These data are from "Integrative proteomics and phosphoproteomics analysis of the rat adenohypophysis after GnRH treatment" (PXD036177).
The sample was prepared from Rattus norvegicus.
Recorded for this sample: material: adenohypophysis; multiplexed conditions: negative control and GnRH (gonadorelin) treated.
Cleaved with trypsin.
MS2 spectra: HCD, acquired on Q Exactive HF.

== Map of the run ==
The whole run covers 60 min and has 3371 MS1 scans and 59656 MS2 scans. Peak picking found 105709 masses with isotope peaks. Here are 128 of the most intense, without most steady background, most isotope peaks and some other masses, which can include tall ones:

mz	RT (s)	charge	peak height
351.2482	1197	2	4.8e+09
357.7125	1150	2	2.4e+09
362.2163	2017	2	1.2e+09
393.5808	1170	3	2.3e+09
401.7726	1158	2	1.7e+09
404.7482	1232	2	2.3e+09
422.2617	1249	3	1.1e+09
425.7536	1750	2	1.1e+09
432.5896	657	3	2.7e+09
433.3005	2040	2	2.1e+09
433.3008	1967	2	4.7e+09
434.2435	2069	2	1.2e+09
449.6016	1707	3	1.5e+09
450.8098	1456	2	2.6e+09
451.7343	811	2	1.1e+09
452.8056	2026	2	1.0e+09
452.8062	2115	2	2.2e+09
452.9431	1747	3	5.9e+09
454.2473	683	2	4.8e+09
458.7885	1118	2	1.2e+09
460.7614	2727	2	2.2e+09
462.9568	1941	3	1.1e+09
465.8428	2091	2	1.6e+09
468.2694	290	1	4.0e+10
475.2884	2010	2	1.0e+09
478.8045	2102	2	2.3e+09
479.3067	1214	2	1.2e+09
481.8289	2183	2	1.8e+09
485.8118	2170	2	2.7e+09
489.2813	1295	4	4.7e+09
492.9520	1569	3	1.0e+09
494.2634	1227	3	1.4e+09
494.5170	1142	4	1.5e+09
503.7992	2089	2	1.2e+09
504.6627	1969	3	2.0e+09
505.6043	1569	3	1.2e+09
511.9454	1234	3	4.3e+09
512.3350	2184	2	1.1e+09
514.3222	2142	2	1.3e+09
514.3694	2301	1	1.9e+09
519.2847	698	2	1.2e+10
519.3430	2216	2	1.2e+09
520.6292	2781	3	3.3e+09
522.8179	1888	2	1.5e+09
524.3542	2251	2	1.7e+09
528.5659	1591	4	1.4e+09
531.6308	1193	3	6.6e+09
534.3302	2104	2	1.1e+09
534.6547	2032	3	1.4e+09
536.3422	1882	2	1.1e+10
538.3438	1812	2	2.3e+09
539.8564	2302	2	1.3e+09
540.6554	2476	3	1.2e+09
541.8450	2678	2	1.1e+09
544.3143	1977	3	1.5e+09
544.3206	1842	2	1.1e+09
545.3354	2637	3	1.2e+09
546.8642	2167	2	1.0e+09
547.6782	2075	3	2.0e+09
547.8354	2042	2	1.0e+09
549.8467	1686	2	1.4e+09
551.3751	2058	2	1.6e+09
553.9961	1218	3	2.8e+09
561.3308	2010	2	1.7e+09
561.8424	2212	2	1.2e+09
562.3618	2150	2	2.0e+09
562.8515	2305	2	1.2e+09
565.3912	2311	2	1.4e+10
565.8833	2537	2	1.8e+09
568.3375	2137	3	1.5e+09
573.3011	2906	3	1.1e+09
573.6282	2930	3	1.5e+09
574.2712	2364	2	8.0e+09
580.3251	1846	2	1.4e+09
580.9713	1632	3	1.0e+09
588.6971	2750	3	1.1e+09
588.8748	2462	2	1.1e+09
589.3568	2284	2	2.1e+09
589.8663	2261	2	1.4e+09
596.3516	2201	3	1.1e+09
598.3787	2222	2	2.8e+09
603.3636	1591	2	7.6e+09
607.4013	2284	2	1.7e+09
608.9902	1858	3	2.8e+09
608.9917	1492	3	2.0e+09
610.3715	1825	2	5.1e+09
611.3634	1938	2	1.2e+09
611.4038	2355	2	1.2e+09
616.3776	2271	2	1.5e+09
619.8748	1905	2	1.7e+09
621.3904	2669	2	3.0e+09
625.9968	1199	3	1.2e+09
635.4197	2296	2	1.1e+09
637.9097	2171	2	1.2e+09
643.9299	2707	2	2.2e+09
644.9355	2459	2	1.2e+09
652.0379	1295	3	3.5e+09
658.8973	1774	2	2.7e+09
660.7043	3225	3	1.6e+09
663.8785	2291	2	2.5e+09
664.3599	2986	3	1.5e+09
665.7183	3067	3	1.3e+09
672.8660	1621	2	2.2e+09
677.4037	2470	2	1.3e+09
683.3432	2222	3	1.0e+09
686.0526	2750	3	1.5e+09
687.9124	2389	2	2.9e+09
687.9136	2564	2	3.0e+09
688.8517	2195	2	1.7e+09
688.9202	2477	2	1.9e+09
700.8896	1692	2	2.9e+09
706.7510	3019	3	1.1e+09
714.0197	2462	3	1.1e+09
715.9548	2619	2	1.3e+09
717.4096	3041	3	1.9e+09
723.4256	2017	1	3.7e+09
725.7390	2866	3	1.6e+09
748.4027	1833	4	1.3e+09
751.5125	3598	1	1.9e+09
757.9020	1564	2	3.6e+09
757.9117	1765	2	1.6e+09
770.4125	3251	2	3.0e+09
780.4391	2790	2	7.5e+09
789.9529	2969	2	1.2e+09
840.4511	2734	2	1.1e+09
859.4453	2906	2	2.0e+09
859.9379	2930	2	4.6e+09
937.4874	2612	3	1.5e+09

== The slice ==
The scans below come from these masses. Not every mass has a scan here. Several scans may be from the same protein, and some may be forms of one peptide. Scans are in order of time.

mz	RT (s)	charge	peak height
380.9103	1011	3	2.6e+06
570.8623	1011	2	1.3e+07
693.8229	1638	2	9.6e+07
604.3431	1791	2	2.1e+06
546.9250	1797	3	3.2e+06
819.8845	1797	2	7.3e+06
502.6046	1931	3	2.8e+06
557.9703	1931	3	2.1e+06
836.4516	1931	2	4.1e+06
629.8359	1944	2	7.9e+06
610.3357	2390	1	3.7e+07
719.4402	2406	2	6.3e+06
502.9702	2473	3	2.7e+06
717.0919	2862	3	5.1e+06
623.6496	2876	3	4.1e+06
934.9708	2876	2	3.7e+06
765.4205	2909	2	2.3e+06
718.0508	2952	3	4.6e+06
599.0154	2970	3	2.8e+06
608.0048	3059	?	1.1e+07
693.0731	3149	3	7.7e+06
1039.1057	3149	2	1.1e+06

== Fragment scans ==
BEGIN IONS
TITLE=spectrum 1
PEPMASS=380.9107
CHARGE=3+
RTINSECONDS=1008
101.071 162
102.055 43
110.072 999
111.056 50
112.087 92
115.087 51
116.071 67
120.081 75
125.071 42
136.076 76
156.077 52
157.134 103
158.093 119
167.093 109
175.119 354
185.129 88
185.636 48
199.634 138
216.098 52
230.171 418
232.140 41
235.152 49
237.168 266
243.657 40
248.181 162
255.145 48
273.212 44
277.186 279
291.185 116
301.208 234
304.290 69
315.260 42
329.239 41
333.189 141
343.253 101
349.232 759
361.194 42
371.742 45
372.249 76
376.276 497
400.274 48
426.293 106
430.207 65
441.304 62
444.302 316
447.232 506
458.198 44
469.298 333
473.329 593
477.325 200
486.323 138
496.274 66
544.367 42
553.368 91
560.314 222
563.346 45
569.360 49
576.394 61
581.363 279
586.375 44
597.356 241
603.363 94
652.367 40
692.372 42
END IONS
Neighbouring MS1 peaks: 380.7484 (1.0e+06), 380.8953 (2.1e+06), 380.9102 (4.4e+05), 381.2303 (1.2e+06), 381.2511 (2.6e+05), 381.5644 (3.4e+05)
Rank 1: [TMT6plex]-APAQAPK[TMT6plex] 99%
From: Large ribosomal subunit protein eL29 (Rpl29, P25886)
Labelled peaks: 101.07 immonium Q | 230.17 tag ion | 237.17 y2++ | 273.21 a1 | 301.21 b1 | 376.28 y1 | 441.30 a3 | 469.30 b3 | 473.33 y2 | 544.37 y3 | 569.36 a4 | 597.36 b4

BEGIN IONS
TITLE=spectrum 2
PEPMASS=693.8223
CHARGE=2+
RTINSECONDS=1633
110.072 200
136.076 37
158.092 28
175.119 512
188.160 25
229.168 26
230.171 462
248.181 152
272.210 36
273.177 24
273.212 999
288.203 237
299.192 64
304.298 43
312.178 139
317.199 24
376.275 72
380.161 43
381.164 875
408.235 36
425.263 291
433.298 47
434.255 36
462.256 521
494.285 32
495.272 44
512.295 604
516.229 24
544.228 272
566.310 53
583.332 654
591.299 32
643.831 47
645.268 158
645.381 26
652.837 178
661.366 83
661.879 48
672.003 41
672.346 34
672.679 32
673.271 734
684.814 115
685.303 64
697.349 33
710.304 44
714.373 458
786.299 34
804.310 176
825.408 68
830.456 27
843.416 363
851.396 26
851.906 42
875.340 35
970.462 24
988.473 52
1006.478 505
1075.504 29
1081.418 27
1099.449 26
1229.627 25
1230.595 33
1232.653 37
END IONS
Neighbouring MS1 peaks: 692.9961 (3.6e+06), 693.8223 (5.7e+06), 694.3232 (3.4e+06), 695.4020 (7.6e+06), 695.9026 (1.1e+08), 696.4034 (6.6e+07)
Rank 1: [TMT6plex]-C[Trioxidation]YEMASHLR 90%
From: Profilin-1 (Pfn1, P62963)
Labelled peaks: 110.07 immonium H | 136.08 immonium Y | 158.09 y1-NH3 | 175.12 y1 | 230.17 tag ion | 288.20 y2 | 381.16 b1 | 408.24 y3-NH3 | 425.26 y3 | 494.29 y4-H2O | 495.27 y4-NH3 | 512.30 y4 | 516.23 a2 | 544.23 b2 | 566.31 y5-NH3 | 583.33 y5 | 673.27 b3 | 684.81 precursor-H2O++ | 685.30 precursor-NH3++ | 697.35 y6-NH3 | 714.37 y6 | 786.30 b4-H2O | 804.31 b4 | 825.41 y7-H2O | 843.42 y7 | 875.34 b5 | 988.47 y8-H2O | 1006.48 y8 | 1099.45 b7

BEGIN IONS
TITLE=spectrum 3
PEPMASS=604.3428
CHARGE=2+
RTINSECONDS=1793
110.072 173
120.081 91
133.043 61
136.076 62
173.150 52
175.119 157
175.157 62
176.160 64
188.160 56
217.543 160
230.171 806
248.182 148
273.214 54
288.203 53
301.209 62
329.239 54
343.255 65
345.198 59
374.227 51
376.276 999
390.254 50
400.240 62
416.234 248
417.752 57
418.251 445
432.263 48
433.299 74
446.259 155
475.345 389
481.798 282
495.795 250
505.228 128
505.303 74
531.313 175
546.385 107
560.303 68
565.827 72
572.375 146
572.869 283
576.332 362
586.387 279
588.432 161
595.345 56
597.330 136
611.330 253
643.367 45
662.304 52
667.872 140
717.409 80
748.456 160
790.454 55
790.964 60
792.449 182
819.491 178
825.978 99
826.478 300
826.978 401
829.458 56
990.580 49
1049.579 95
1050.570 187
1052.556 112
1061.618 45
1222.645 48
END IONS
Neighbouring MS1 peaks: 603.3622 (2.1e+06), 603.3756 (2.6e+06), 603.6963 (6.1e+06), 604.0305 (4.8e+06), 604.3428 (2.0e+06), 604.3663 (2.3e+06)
Rank 1: [TMT6plex]-AN[Deamidated]MDGLK[TMT6plex] 90%
From: Signal recognition particle 14 kDa protein (Srp14, A0A8I5Y6U5)
Labelled peaks: 230.17 tag ion | 273.21 a1 | 301.21 b1 | 376.28 y1 | 416.23 b2 | 546.39 y3 | 595.35 precursor-H2O++ | 662.30 b4 | 792.45 y5

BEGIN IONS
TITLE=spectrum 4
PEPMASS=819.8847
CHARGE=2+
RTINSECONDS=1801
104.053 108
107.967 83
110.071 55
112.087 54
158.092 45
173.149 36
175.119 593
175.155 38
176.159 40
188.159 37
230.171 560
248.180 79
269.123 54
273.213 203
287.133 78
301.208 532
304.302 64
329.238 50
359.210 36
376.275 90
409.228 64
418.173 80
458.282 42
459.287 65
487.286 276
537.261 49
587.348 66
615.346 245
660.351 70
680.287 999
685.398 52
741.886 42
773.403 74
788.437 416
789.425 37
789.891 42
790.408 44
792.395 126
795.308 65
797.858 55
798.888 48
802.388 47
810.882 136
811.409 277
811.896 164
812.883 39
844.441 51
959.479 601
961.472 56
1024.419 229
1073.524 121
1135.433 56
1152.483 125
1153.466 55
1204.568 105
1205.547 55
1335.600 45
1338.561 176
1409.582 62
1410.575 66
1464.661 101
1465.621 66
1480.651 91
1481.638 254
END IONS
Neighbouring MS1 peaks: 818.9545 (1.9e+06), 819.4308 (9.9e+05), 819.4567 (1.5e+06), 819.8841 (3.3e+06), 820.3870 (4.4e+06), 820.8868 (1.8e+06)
Rank 1: [TMT6plex]-AWQGTADGGMMER 99%
From: Scaffold attachment factor B1 (Safb, O88453)
Labelled peaks: 104.05 immonium M | 112.09 immonium R-NH3 | 158.09 y1-NH3 | 175.12 y1 | 230.17 tag ion | 273.21 a1 | 287.13 y2-NH3 | 301.21 b1 | 418.17 y3-NH3 | 459.29 a2 | 487.29 b2 | 587.35 a3 | 615.35 b3 | 680.29 y6 | 773.40 b5 | 795.31 y7 | 810.88 precursor-H2O++ | 844.44 b6 | 959.48 b7 | 1024.42 y10 | 1073.52 b9 | 1152.48 y11 | 1204.57 b10 | 1335.60 b11 | 1338.56 y12 | 1464.66 b12

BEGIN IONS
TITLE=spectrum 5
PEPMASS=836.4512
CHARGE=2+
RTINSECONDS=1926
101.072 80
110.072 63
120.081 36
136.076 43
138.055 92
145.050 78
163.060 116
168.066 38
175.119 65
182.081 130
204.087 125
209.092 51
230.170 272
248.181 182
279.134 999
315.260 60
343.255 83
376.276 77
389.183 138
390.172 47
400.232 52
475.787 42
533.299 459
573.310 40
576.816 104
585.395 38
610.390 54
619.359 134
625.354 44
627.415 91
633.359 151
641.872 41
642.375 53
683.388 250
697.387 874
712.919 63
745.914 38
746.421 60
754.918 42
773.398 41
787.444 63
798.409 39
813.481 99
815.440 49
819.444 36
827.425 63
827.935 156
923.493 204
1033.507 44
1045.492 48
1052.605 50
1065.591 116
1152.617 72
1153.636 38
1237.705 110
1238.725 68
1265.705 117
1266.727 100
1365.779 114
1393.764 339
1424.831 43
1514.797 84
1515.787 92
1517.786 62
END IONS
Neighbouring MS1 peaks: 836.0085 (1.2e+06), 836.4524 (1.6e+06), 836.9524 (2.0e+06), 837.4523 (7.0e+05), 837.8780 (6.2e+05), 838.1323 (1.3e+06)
Rank 1: [TMT6plex]-IQRPPEDSIQPY 99%
From: UTP--glucose-1-phosphate uridylyltransferase (Ugp2, A0A9K3Y8H8)
Labelled peaks: 101.07 immonium Q | 136.08 immonium Y | 182.08 y1 | 230.17 tag ion | 279.13 y2 | 315.26 a1 | 343.26 b1 | 389.18 y3-H2O | 475.79 b6++ | 533.30 b7++ | 576.82 b8++ | 610.39 b3-NH3 | 627.42 b3 | 633.36 b9++ | 697.39 b10++ | 745.91 b11++ | 746.42 b11++ 13C | 827.94 precursor-NH3++ | 1045.49 y9 | 1065.59 b7 | 1152.62 b8 | 1237.71 a9 | 1265.71 b9 | 1365.78 a10 | 1393.76 b10

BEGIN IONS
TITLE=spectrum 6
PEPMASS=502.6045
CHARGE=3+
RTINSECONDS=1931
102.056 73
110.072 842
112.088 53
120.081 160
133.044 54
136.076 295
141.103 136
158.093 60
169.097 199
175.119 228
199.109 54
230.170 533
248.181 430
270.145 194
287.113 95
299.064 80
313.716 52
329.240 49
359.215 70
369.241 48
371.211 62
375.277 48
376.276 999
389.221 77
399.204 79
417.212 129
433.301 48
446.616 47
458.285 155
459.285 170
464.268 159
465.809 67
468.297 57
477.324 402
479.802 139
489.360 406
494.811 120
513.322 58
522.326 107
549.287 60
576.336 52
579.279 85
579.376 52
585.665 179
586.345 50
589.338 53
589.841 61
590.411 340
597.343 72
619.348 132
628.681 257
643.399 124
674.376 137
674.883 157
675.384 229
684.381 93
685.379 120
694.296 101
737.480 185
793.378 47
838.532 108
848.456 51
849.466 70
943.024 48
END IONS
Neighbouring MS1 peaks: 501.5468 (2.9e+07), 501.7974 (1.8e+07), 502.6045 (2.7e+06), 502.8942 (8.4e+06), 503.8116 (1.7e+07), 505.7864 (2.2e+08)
Rank 1: [TMT6plex]-RPMVVDMC[Carbamidomethyl]IR 90%
From: Chimaerin (Chn3, A0ABK0KWI1)
Labelled peaks: 112.09 immonium R-NH3 | 133.04 immonium C(cam) | 158.09 y1-NH3 | 175.12 y1 | 230.17 tag ion | 464.27 b6++ | 579.28 y4 | 597.34 b3-NH3 | 694.30 y5 | 793.38 y6

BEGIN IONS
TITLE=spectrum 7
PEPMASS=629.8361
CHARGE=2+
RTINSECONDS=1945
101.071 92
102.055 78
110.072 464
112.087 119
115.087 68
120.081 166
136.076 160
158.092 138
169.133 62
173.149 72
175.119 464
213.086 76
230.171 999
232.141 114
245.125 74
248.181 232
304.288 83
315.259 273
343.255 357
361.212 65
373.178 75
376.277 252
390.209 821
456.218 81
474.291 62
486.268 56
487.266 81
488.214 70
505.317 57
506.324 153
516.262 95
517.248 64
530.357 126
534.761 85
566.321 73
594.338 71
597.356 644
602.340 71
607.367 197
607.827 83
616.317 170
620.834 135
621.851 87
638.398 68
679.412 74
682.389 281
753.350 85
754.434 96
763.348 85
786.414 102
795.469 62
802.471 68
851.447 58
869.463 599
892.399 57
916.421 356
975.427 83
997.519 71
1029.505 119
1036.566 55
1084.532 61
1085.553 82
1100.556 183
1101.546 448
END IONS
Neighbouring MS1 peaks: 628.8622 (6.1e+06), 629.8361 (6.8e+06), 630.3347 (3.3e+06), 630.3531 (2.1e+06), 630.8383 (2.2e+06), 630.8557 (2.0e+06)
Rank 1: [TMT6plex]-IYTFN[Deamidated]QSR 99%
From: UTP--glucose-1-phosphate uridylyltransferase (Ugp2, A0A9K3Y8H8)
Labelled peaks: 101.07 immonium Q | 112.09 immonium R-NH3 | 120.08 immonium F | 136.08 immonium Y | 158.09 y1-NH3 | 175.12 y1 | 230.17 tag ion | 245.13 y2-NH3 | 315.26 a1 | 343.26 b1 | 390.21 y3 | 488.21 y4-NH3 | 506.32 b2 | 607.37 b3 | 620.83 precursor-H2O++ | 753.35 y6 | 754.43 b4 | 851.45 b5-H2O | 869.46 b5 | 916.42 y7 | 997.52 b6

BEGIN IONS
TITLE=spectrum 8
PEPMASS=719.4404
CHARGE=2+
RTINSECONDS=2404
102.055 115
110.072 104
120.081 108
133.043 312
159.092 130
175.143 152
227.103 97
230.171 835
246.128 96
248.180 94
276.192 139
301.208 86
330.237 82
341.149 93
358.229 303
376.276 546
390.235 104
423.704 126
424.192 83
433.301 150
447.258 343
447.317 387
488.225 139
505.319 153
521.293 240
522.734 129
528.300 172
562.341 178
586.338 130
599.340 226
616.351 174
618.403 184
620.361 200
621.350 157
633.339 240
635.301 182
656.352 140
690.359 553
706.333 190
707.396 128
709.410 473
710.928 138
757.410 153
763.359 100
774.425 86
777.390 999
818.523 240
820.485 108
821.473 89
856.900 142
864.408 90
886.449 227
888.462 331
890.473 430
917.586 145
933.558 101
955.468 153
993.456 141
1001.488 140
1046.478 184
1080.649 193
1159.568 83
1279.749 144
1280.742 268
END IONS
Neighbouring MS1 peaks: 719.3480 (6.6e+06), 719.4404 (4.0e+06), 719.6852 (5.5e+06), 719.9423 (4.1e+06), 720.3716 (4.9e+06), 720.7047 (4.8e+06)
Rank 1: [TMT6plex]-QYVSIIEK[TMT6plex] 99%
From: Lanosterol 14-alpha demethylase (Cyp51a1, Q64654)
Labelled peaks: 102.06 immonium E | 230.17 tag ion | 330.24 a1 | 358.23 b1 | 376.28 y1 | 505.32 y2 | 521.29 b2 | 618.40 y3 | 620.36 b3 | 707.40 b4 | 710.93 precursor-NH3++ | 818.52 y5 | 820.49 b5 | 917.59 y6 | 933.56 b6 | 1080.65 y7

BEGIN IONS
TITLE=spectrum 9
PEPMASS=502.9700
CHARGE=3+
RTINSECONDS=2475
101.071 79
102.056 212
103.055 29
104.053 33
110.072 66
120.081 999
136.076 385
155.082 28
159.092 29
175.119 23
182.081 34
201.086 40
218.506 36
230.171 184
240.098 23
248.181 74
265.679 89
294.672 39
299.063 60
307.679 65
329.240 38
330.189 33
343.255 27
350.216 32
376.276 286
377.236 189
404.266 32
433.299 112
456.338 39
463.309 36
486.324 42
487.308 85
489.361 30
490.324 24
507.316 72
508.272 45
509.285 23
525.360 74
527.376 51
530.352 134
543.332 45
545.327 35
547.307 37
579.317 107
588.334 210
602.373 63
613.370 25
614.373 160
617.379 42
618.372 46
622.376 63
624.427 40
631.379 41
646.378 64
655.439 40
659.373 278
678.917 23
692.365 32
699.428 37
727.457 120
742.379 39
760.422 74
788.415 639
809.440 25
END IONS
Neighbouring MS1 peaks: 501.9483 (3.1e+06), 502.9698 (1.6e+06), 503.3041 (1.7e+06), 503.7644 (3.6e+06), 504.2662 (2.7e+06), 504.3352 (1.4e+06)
Rank 1: [TMT6plex]-ELAALYSPGK[TMT6plex] 98%
From: Ubiquitin conjugating enzyme E2 V1 (Ube2v1l1, A0ABK0LZ33)
Labelled peaks: 102.06 immonium E | 136.08 immonium Y | 230.17 tag ion | 265.68 y3++ | 376.28 y1 | 433.30 y2 | 530.35 y3 | 543.33 b3 | 614.37 b4 | 617.38 y4 | 727.46 b5

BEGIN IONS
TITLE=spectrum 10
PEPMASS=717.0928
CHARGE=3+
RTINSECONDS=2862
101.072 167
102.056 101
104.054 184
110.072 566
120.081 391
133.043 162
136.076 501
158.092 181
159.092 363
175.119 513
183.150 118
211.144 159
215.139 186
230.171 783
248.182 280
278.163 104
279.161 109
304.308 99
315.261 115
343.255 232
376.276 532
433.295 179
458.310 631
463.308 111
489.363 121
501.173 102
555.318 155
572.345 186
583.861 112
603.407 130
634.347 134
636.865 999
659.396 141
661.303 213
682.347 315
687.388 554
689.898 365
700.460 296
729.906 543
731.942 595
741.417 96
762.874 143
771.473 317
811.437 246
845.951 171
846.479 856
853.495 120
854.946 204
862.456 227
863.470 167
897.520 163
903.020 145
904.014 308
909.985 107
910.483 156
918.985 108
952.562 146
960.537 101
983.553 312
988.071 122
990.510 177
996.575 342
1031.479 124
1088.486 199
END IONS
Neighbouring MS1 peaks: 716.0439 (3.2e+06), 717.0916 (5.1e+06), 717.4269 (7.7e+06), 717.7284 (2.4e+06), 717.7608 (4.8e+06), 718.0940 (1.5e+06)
Rank 1: [TMT6plex]-LTGGEPLIRPDVVDIVAR 99%
From: Molybdenum cofactor biosynthesis protein 1 (Mocs1, A6JIC9)
Labelled peaks: 102.06 immonium E | 158.09 y1-NH3 | 175.12 y1 | 230.17 tag ion | 278.16 y5-H2O++ | 315.26 a1 | 343.26 b1 | 458.31 y4 | 555.32 y5-H2O | 583.86 b9++ | 659.40 a5 | 687.39 b5 | 689.90 b11++ | 731.94 y13++ | 771.47 y7 | 846.48 b14++ | 853.50 y16++ | 897.52 b7 | 903.02 b15++ | 904.01 y17++ | 952.56 b16++ | 983.55 y9 | 988.07 b17++

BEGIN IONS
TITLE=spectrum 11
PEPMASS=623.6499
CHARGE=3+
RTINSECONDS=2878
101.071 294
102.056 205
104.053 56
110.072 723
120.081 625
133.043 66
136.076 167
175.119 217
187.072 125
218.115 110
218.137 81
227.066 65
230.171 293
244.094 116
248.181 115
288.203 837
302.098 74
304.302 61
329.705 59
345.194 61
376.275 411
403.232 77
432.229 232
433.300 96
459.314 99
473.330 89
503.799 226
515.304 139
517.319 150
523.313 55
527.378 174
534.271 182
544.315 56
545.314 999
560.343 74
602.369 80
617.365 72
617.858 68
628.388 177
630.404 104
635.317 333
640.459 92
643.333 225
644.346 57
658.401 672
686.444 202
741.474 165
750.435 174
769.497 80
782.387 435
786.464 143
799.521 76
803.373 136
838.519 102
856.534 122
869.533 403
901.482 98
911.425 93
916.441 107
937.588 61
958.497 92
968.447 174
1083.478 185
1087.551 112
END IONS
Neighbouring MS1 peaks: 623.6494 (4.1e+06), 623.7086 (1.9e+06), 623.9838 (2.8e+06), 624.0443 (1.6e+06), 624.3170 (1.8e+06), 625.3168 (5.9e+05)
Rank 1: [TMT6plex]-DSLLQDGEFTMDLR 99%
From: Profilin-1 (Pfn1, P62963)
Labelled peaks: 101.07 immonium Q | 102.06 immonium E | 104.05 immonium M | 120.08 immonium F | 175.12 y1 | 187.07 internal GE | 230.17 tag ion | 244.09 internal QD | 288.20 y2 | 302.10 internal DGE | 345.19 b1 | 403.23 y3 | 432.23 b2 | 517.32 a3 | 534.27 y4 | 545.31 b3 | 630.40 a4 | 635.32 y5 | 658.40 b4 | 782.39 y6 | 786.46 b5 | 901.48 b6 | 911.43 y7 | 958.50 b7 | 968.45 y8 | 1083.48 y9 | 1087.55 b8

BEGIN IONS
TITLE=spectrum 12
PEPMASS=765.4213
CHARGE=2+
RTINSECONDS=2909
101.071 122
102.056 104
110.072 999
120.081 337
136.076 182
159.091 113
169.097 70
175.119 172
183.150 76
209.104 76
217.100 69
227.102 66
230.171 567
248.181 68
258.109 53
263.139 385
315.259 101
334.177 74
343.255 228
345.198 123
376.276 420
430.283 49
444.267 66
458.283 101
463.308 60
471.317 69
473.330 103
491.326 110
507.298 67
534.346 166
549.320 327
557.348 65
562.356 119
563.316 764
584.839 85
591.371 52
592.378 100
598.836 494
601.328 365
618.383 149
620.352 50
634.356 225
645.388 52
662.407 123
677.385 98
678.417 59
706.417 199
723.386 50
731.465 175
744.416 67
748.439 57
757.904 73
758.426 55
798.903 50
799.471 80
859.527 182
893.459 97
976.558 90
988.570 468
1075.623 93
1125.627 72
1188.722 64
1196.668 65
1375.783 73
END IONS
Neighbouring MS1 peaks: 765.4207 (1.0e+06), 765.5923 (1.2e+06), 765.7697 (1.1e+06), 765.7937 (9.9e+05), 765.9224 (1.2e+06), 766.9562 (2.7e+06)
Rank 1: [TMT6plex]-LQFLQEHAAPF 99%
From: Molybdenum cofactor biosynthesis protein 1 (Mocs1, A6JIC9)
Labelled peaks: 101.07 immonium Q | 102.06 immonium E | 110.07 immonium H | 120.08 immonium F | 169.10 internal AP | 209.10 internal HA | 230.17 tag ion | 258.11 internal QE | 263.14 y2 | 315.26 a1 | 334.18 y3 | 343.26 b1 | 471.32 b2 | 563.32 b7++ | 598.84 b8++ | 618.38 b3 | 634.36 b9++ | 731.47 b4 | 859.53 b5 | 988.57 b6 | 1125.63 b7 | 1196.67 b8

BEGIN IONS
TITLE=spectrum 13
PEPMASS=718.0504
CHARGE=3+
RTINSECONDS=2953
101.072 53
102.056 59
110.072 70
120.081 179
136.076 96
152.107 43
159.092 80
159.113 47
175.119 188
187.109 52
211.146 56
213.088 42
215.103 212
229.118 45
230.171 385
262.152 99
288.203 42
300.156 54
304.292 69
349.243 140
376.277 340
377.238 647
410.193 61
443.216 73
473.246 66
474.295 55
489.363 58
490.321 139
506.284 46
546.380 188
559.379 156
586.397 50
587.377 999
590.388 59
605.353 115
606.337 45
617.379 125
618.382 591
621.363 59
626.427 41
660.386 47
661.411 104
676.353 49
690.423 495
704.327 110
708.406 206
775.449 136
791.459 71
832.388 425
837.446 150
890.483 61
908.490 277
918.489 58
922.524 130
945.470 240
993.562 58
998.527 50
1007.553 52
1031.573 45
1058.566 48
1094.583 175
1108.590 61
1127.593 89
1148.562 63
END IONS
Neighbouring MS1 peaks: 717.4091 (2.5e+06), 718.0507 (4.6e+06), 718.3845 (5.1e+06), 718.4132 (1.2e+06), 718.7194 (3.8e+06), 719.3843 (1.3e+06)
Rank 1: [TMT6plex]-EETDQLLSVAEGSYLIR 99%
From: Chimaerin (Chn3, A0ABK0KWI1)
Labelled peaks: 101.07 immonium Q | 102.06 immonium E | 136.08 immonium Y | 175.12 y1 | 230.17 tag ion | 288.20 y2 | 300.16 internal VAE | 704.33 b4 | 708.41 y6 | 832.39 b5 | 837.45 y7 | 890.48 y8-H2O | 908.49 y8 | 945.47 b6 | 1007.55 y9 | 1058.57 b7 | 1094.58 y10

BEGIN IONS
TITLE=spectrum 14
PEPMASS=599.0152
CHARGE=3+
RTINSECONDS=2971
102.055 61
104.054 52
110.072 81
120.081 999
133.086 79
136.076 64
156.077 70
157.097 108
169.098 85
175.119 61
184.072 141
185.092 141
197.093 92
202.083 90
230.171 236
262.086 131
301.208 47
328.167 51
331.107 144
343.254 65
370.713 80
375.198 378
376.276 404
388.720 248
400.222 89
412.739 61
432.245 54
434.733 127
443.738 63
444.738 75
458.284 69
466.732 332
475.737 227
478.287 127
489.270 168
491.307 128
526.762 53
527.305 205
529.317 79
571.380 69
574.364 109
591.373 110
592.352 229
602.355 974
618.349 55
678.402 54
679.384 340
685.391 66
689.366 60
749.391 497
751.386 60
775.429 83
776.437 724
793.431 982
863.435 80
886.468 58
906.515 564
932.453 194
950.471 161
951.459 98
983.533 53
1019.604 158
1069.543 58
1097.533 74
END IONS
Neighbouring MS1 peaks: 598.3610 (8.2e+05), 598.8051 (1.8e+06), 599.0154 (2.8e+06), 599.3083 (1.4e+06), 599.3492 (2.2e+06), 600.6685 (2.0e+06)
Rank 1: [TMT6plex]-TFISDLLPSTDK[TMT6plex] 99%
From: HEAT repeat-containing protein 3 (Heatr3, D3ZV81)
Labelled peaks: 120.08 immonium F | 157.10 internal PS-CO | 185.09 internal PS | 230.17 tag ion | 376.28 y1 | 388.72 y5++ | 478.29 b2 | 491.31 y2 | 591.37 b3 | 592.35 y3 | 678.40 b4 | 679.38 y4 | 776.44 y5 | 793.43 b5 | 906.52 b6 | 1019.60 b7

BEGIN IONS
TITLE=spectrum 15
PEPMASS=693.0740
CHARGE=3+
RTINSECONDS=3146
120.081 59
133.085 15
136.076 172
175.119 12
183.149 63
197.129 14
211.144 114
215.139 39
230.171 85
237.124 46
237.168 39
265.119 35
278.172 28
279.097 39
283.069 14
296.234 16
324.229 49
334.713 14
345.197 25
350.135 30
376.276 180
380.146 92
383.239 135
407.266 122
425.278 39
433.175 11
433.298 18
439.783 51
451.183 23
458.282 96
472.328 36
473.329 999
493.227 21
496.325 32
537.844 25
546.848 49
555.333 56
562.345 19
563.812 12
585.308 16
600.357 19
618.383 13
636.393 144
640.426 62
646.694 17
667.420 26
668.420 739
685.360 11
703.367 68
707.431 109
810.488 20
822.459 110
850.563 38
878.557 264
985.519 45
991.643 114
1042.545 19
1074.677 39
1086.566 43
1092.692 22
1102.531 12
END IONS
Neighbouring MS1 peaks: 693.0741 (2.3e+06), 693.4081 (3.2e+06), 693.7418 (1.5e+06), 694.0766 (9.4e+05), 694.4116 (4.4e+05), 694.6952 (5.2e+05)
Rank 1: [TMT6plex]-DLPIPLITYDAYPK[TMT6plex] 99%
From: Chimaerin (Chn3, A0ABK0KWI1)
Labelled peaks: 136.08 immonium Y | 183.15 internal LP-CO | 197.13 internal IT-H2O | 211.14 internal LP | 215.14 internal IT | 230.17 tag ion | 237.12 internal TY-CO | 237.17 y2++ | 265.12 internal TY | 279.10 internal YD | 324.23 internal LPI | 345.20 b1 | 350.14 internal YDA | 376.28 y1 | 380.15 internal TYD | 425.28 internal PLIT | 451.18 internal TYDA | 458.28 b2 | 473.33 y2 | 493.23 internal ITYD | 555.33 b3 | 618.38 y3-H2O | 636.39 y3 | 640.43 a4 | 668.42 b4 | 703.37 internal PLITYD | 707.43 y4 | 822.46 y5 | 850.56 a6 | 878.56 b6 | 985.52 y6 | 991.64 b7 | 1074.68 b8-H2O | 1086.57 y7 | 1092.69 b8

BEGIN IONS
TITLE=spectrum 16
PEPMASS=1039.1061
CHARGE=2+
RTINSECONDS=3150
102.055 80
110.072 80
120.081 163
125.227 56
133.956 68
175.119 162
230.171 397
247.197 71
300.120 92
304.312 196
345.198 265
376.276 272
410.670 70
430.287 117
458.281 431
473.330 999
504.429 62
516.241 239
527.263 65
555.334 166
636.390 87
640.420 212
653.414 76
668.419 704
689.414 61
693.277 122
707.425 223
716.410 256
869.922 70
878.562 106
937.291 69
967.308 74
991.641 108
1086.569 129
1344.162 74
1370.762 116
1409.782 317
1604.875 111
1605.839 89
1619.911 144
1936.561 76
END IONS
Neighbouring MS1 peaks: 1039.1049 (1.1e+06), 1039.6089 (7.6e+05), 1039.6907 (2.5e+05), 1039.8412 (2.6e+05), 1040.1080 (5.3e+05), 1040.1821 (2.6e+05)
The same neutral mass as scan 15, in a different charge state and at about the same time. Recurring here: scan 15's b4, b6, b7, y1, y2, y3, y4 and y7.
Rank 1: [TMT6plex]-DLPIPLITYDAYPK[TMT6plex] 99%
From: Chimaerin (Chn3, A0ABK0KWI1)
Labelled peaks: 230.17 tag ion | 345.20 b1 | 376.28 y1 | 430.29 a2 | 458.28 b2 | 473.33 y2 | 555.33 b3 | 636.39 y3 | 640.42 a4 | 668.42 b4 | 689.41 y4-H2O | 707.43 y4 | 878.56 b6 | 991.64 b7 | 1086.57 y7 | 1370.76 b10 | 1409.78 y10 | 1604.88 b12 | 1619.91 y12

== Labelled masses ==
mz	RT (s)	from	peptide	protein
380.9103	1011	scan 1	[TMT6plex]-APAQAPK[TMT6plex]	Rpl29
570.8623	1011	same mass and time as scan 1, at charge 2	[TMT6plex]-APAQAPK[TMT6plex]	Rpl29
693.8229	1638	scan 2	[TMT6plex]-C[Trioxidation]YEMASHLR	Pfn1
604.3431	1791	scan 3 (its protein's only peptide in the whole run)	[TMT6plex]-AN[Deamidated]MDGLK[TMT6plex]	Srp14 (rests on one peptide)
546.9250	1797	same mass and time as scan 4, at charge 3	[TMT6plex]-AWQGTADGGMMER	Safb
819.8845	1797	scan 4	[TMT6plex]-AWQGTADGGMMER	Safb
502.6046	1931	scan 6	[TMT6plex]-RPMVVDMC[Carbamidomethyl]IR	Chn3
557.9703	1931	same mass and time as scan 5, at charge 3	[TMT6plex]-IQRPPEDSIQPY	Ugp2
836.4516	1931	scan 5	[TMT6plex]-IQRPPEDSIQPY	Ugp2
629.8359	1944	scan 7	[TMT6plex]-IYTFN[Deamidated]QSR	Ugp2
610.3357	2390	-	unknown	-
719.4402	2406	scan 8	[TMT6plex]-QYVSIIEK[TMT6plex]	Cyp51a1
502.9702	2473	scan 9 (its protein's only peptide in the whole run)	[TMT6plex]-ELAALYSPGK[TMT6plex]	Ube2v1l1 (rests on one peptide)
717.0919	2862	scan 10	[TMT6plex]-LTGGEPLIRPDVVDIVAR	Mocs1
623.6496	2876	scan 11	[TMT6plex]-DSLLQDGEFTMDLR	Pfn1
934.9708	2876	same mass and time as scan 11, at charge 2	[TMT6plex]-DSLLQDGEFTMDLR	Pfn1
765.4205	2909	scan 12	[TMT6plex]-LQFLQEHAAPF	Mocs1
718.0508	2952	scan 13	[TMT6plex]-EETDQLLSVAEGSYLIR	Chn3
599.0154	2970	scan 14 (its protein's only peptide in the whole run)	[TMT6plex]-TFISDLLPSTDK[TMT6plex]	Heatr3 (rests on one peptide)
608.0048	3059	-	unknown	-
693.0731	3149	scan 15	[TMT6plex]-DLPIPLITYDAYPK[TMT6plex]	Chn3
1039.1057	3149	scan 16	[TMT6plex]-DLPIPLITYDAYPK[TMT6plex]	Chn3

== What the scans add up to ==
- Scans 2 and 11: 2 peptides of Profilin-1 (Pfn1, P62963). These scans cover residues 76-89 and 128-136 of its 140 residues.
- Scans 5 and 7: 2 peptides of UTP--glucose-1-phosphate uridylyltransferase (Ugp2, A0A9K3Y8H8). These scans cover residues 78-89 and 185-192 of its 508 residues.
- Scans 6, 13, 15 and 16: 3 peptides of Chimaerin (Chn3, A0ABK0KWI1). These scans cover residues 74-90, 298-307 and 366-379 of its 476 residues.
- Scans 10 and 12: 2 peptides of Molybdenum cofactor biosynthesis protein 1 (Mocs1, A6JIC9). These scans cover residues 47-57 and 124-141 of its 636 residues.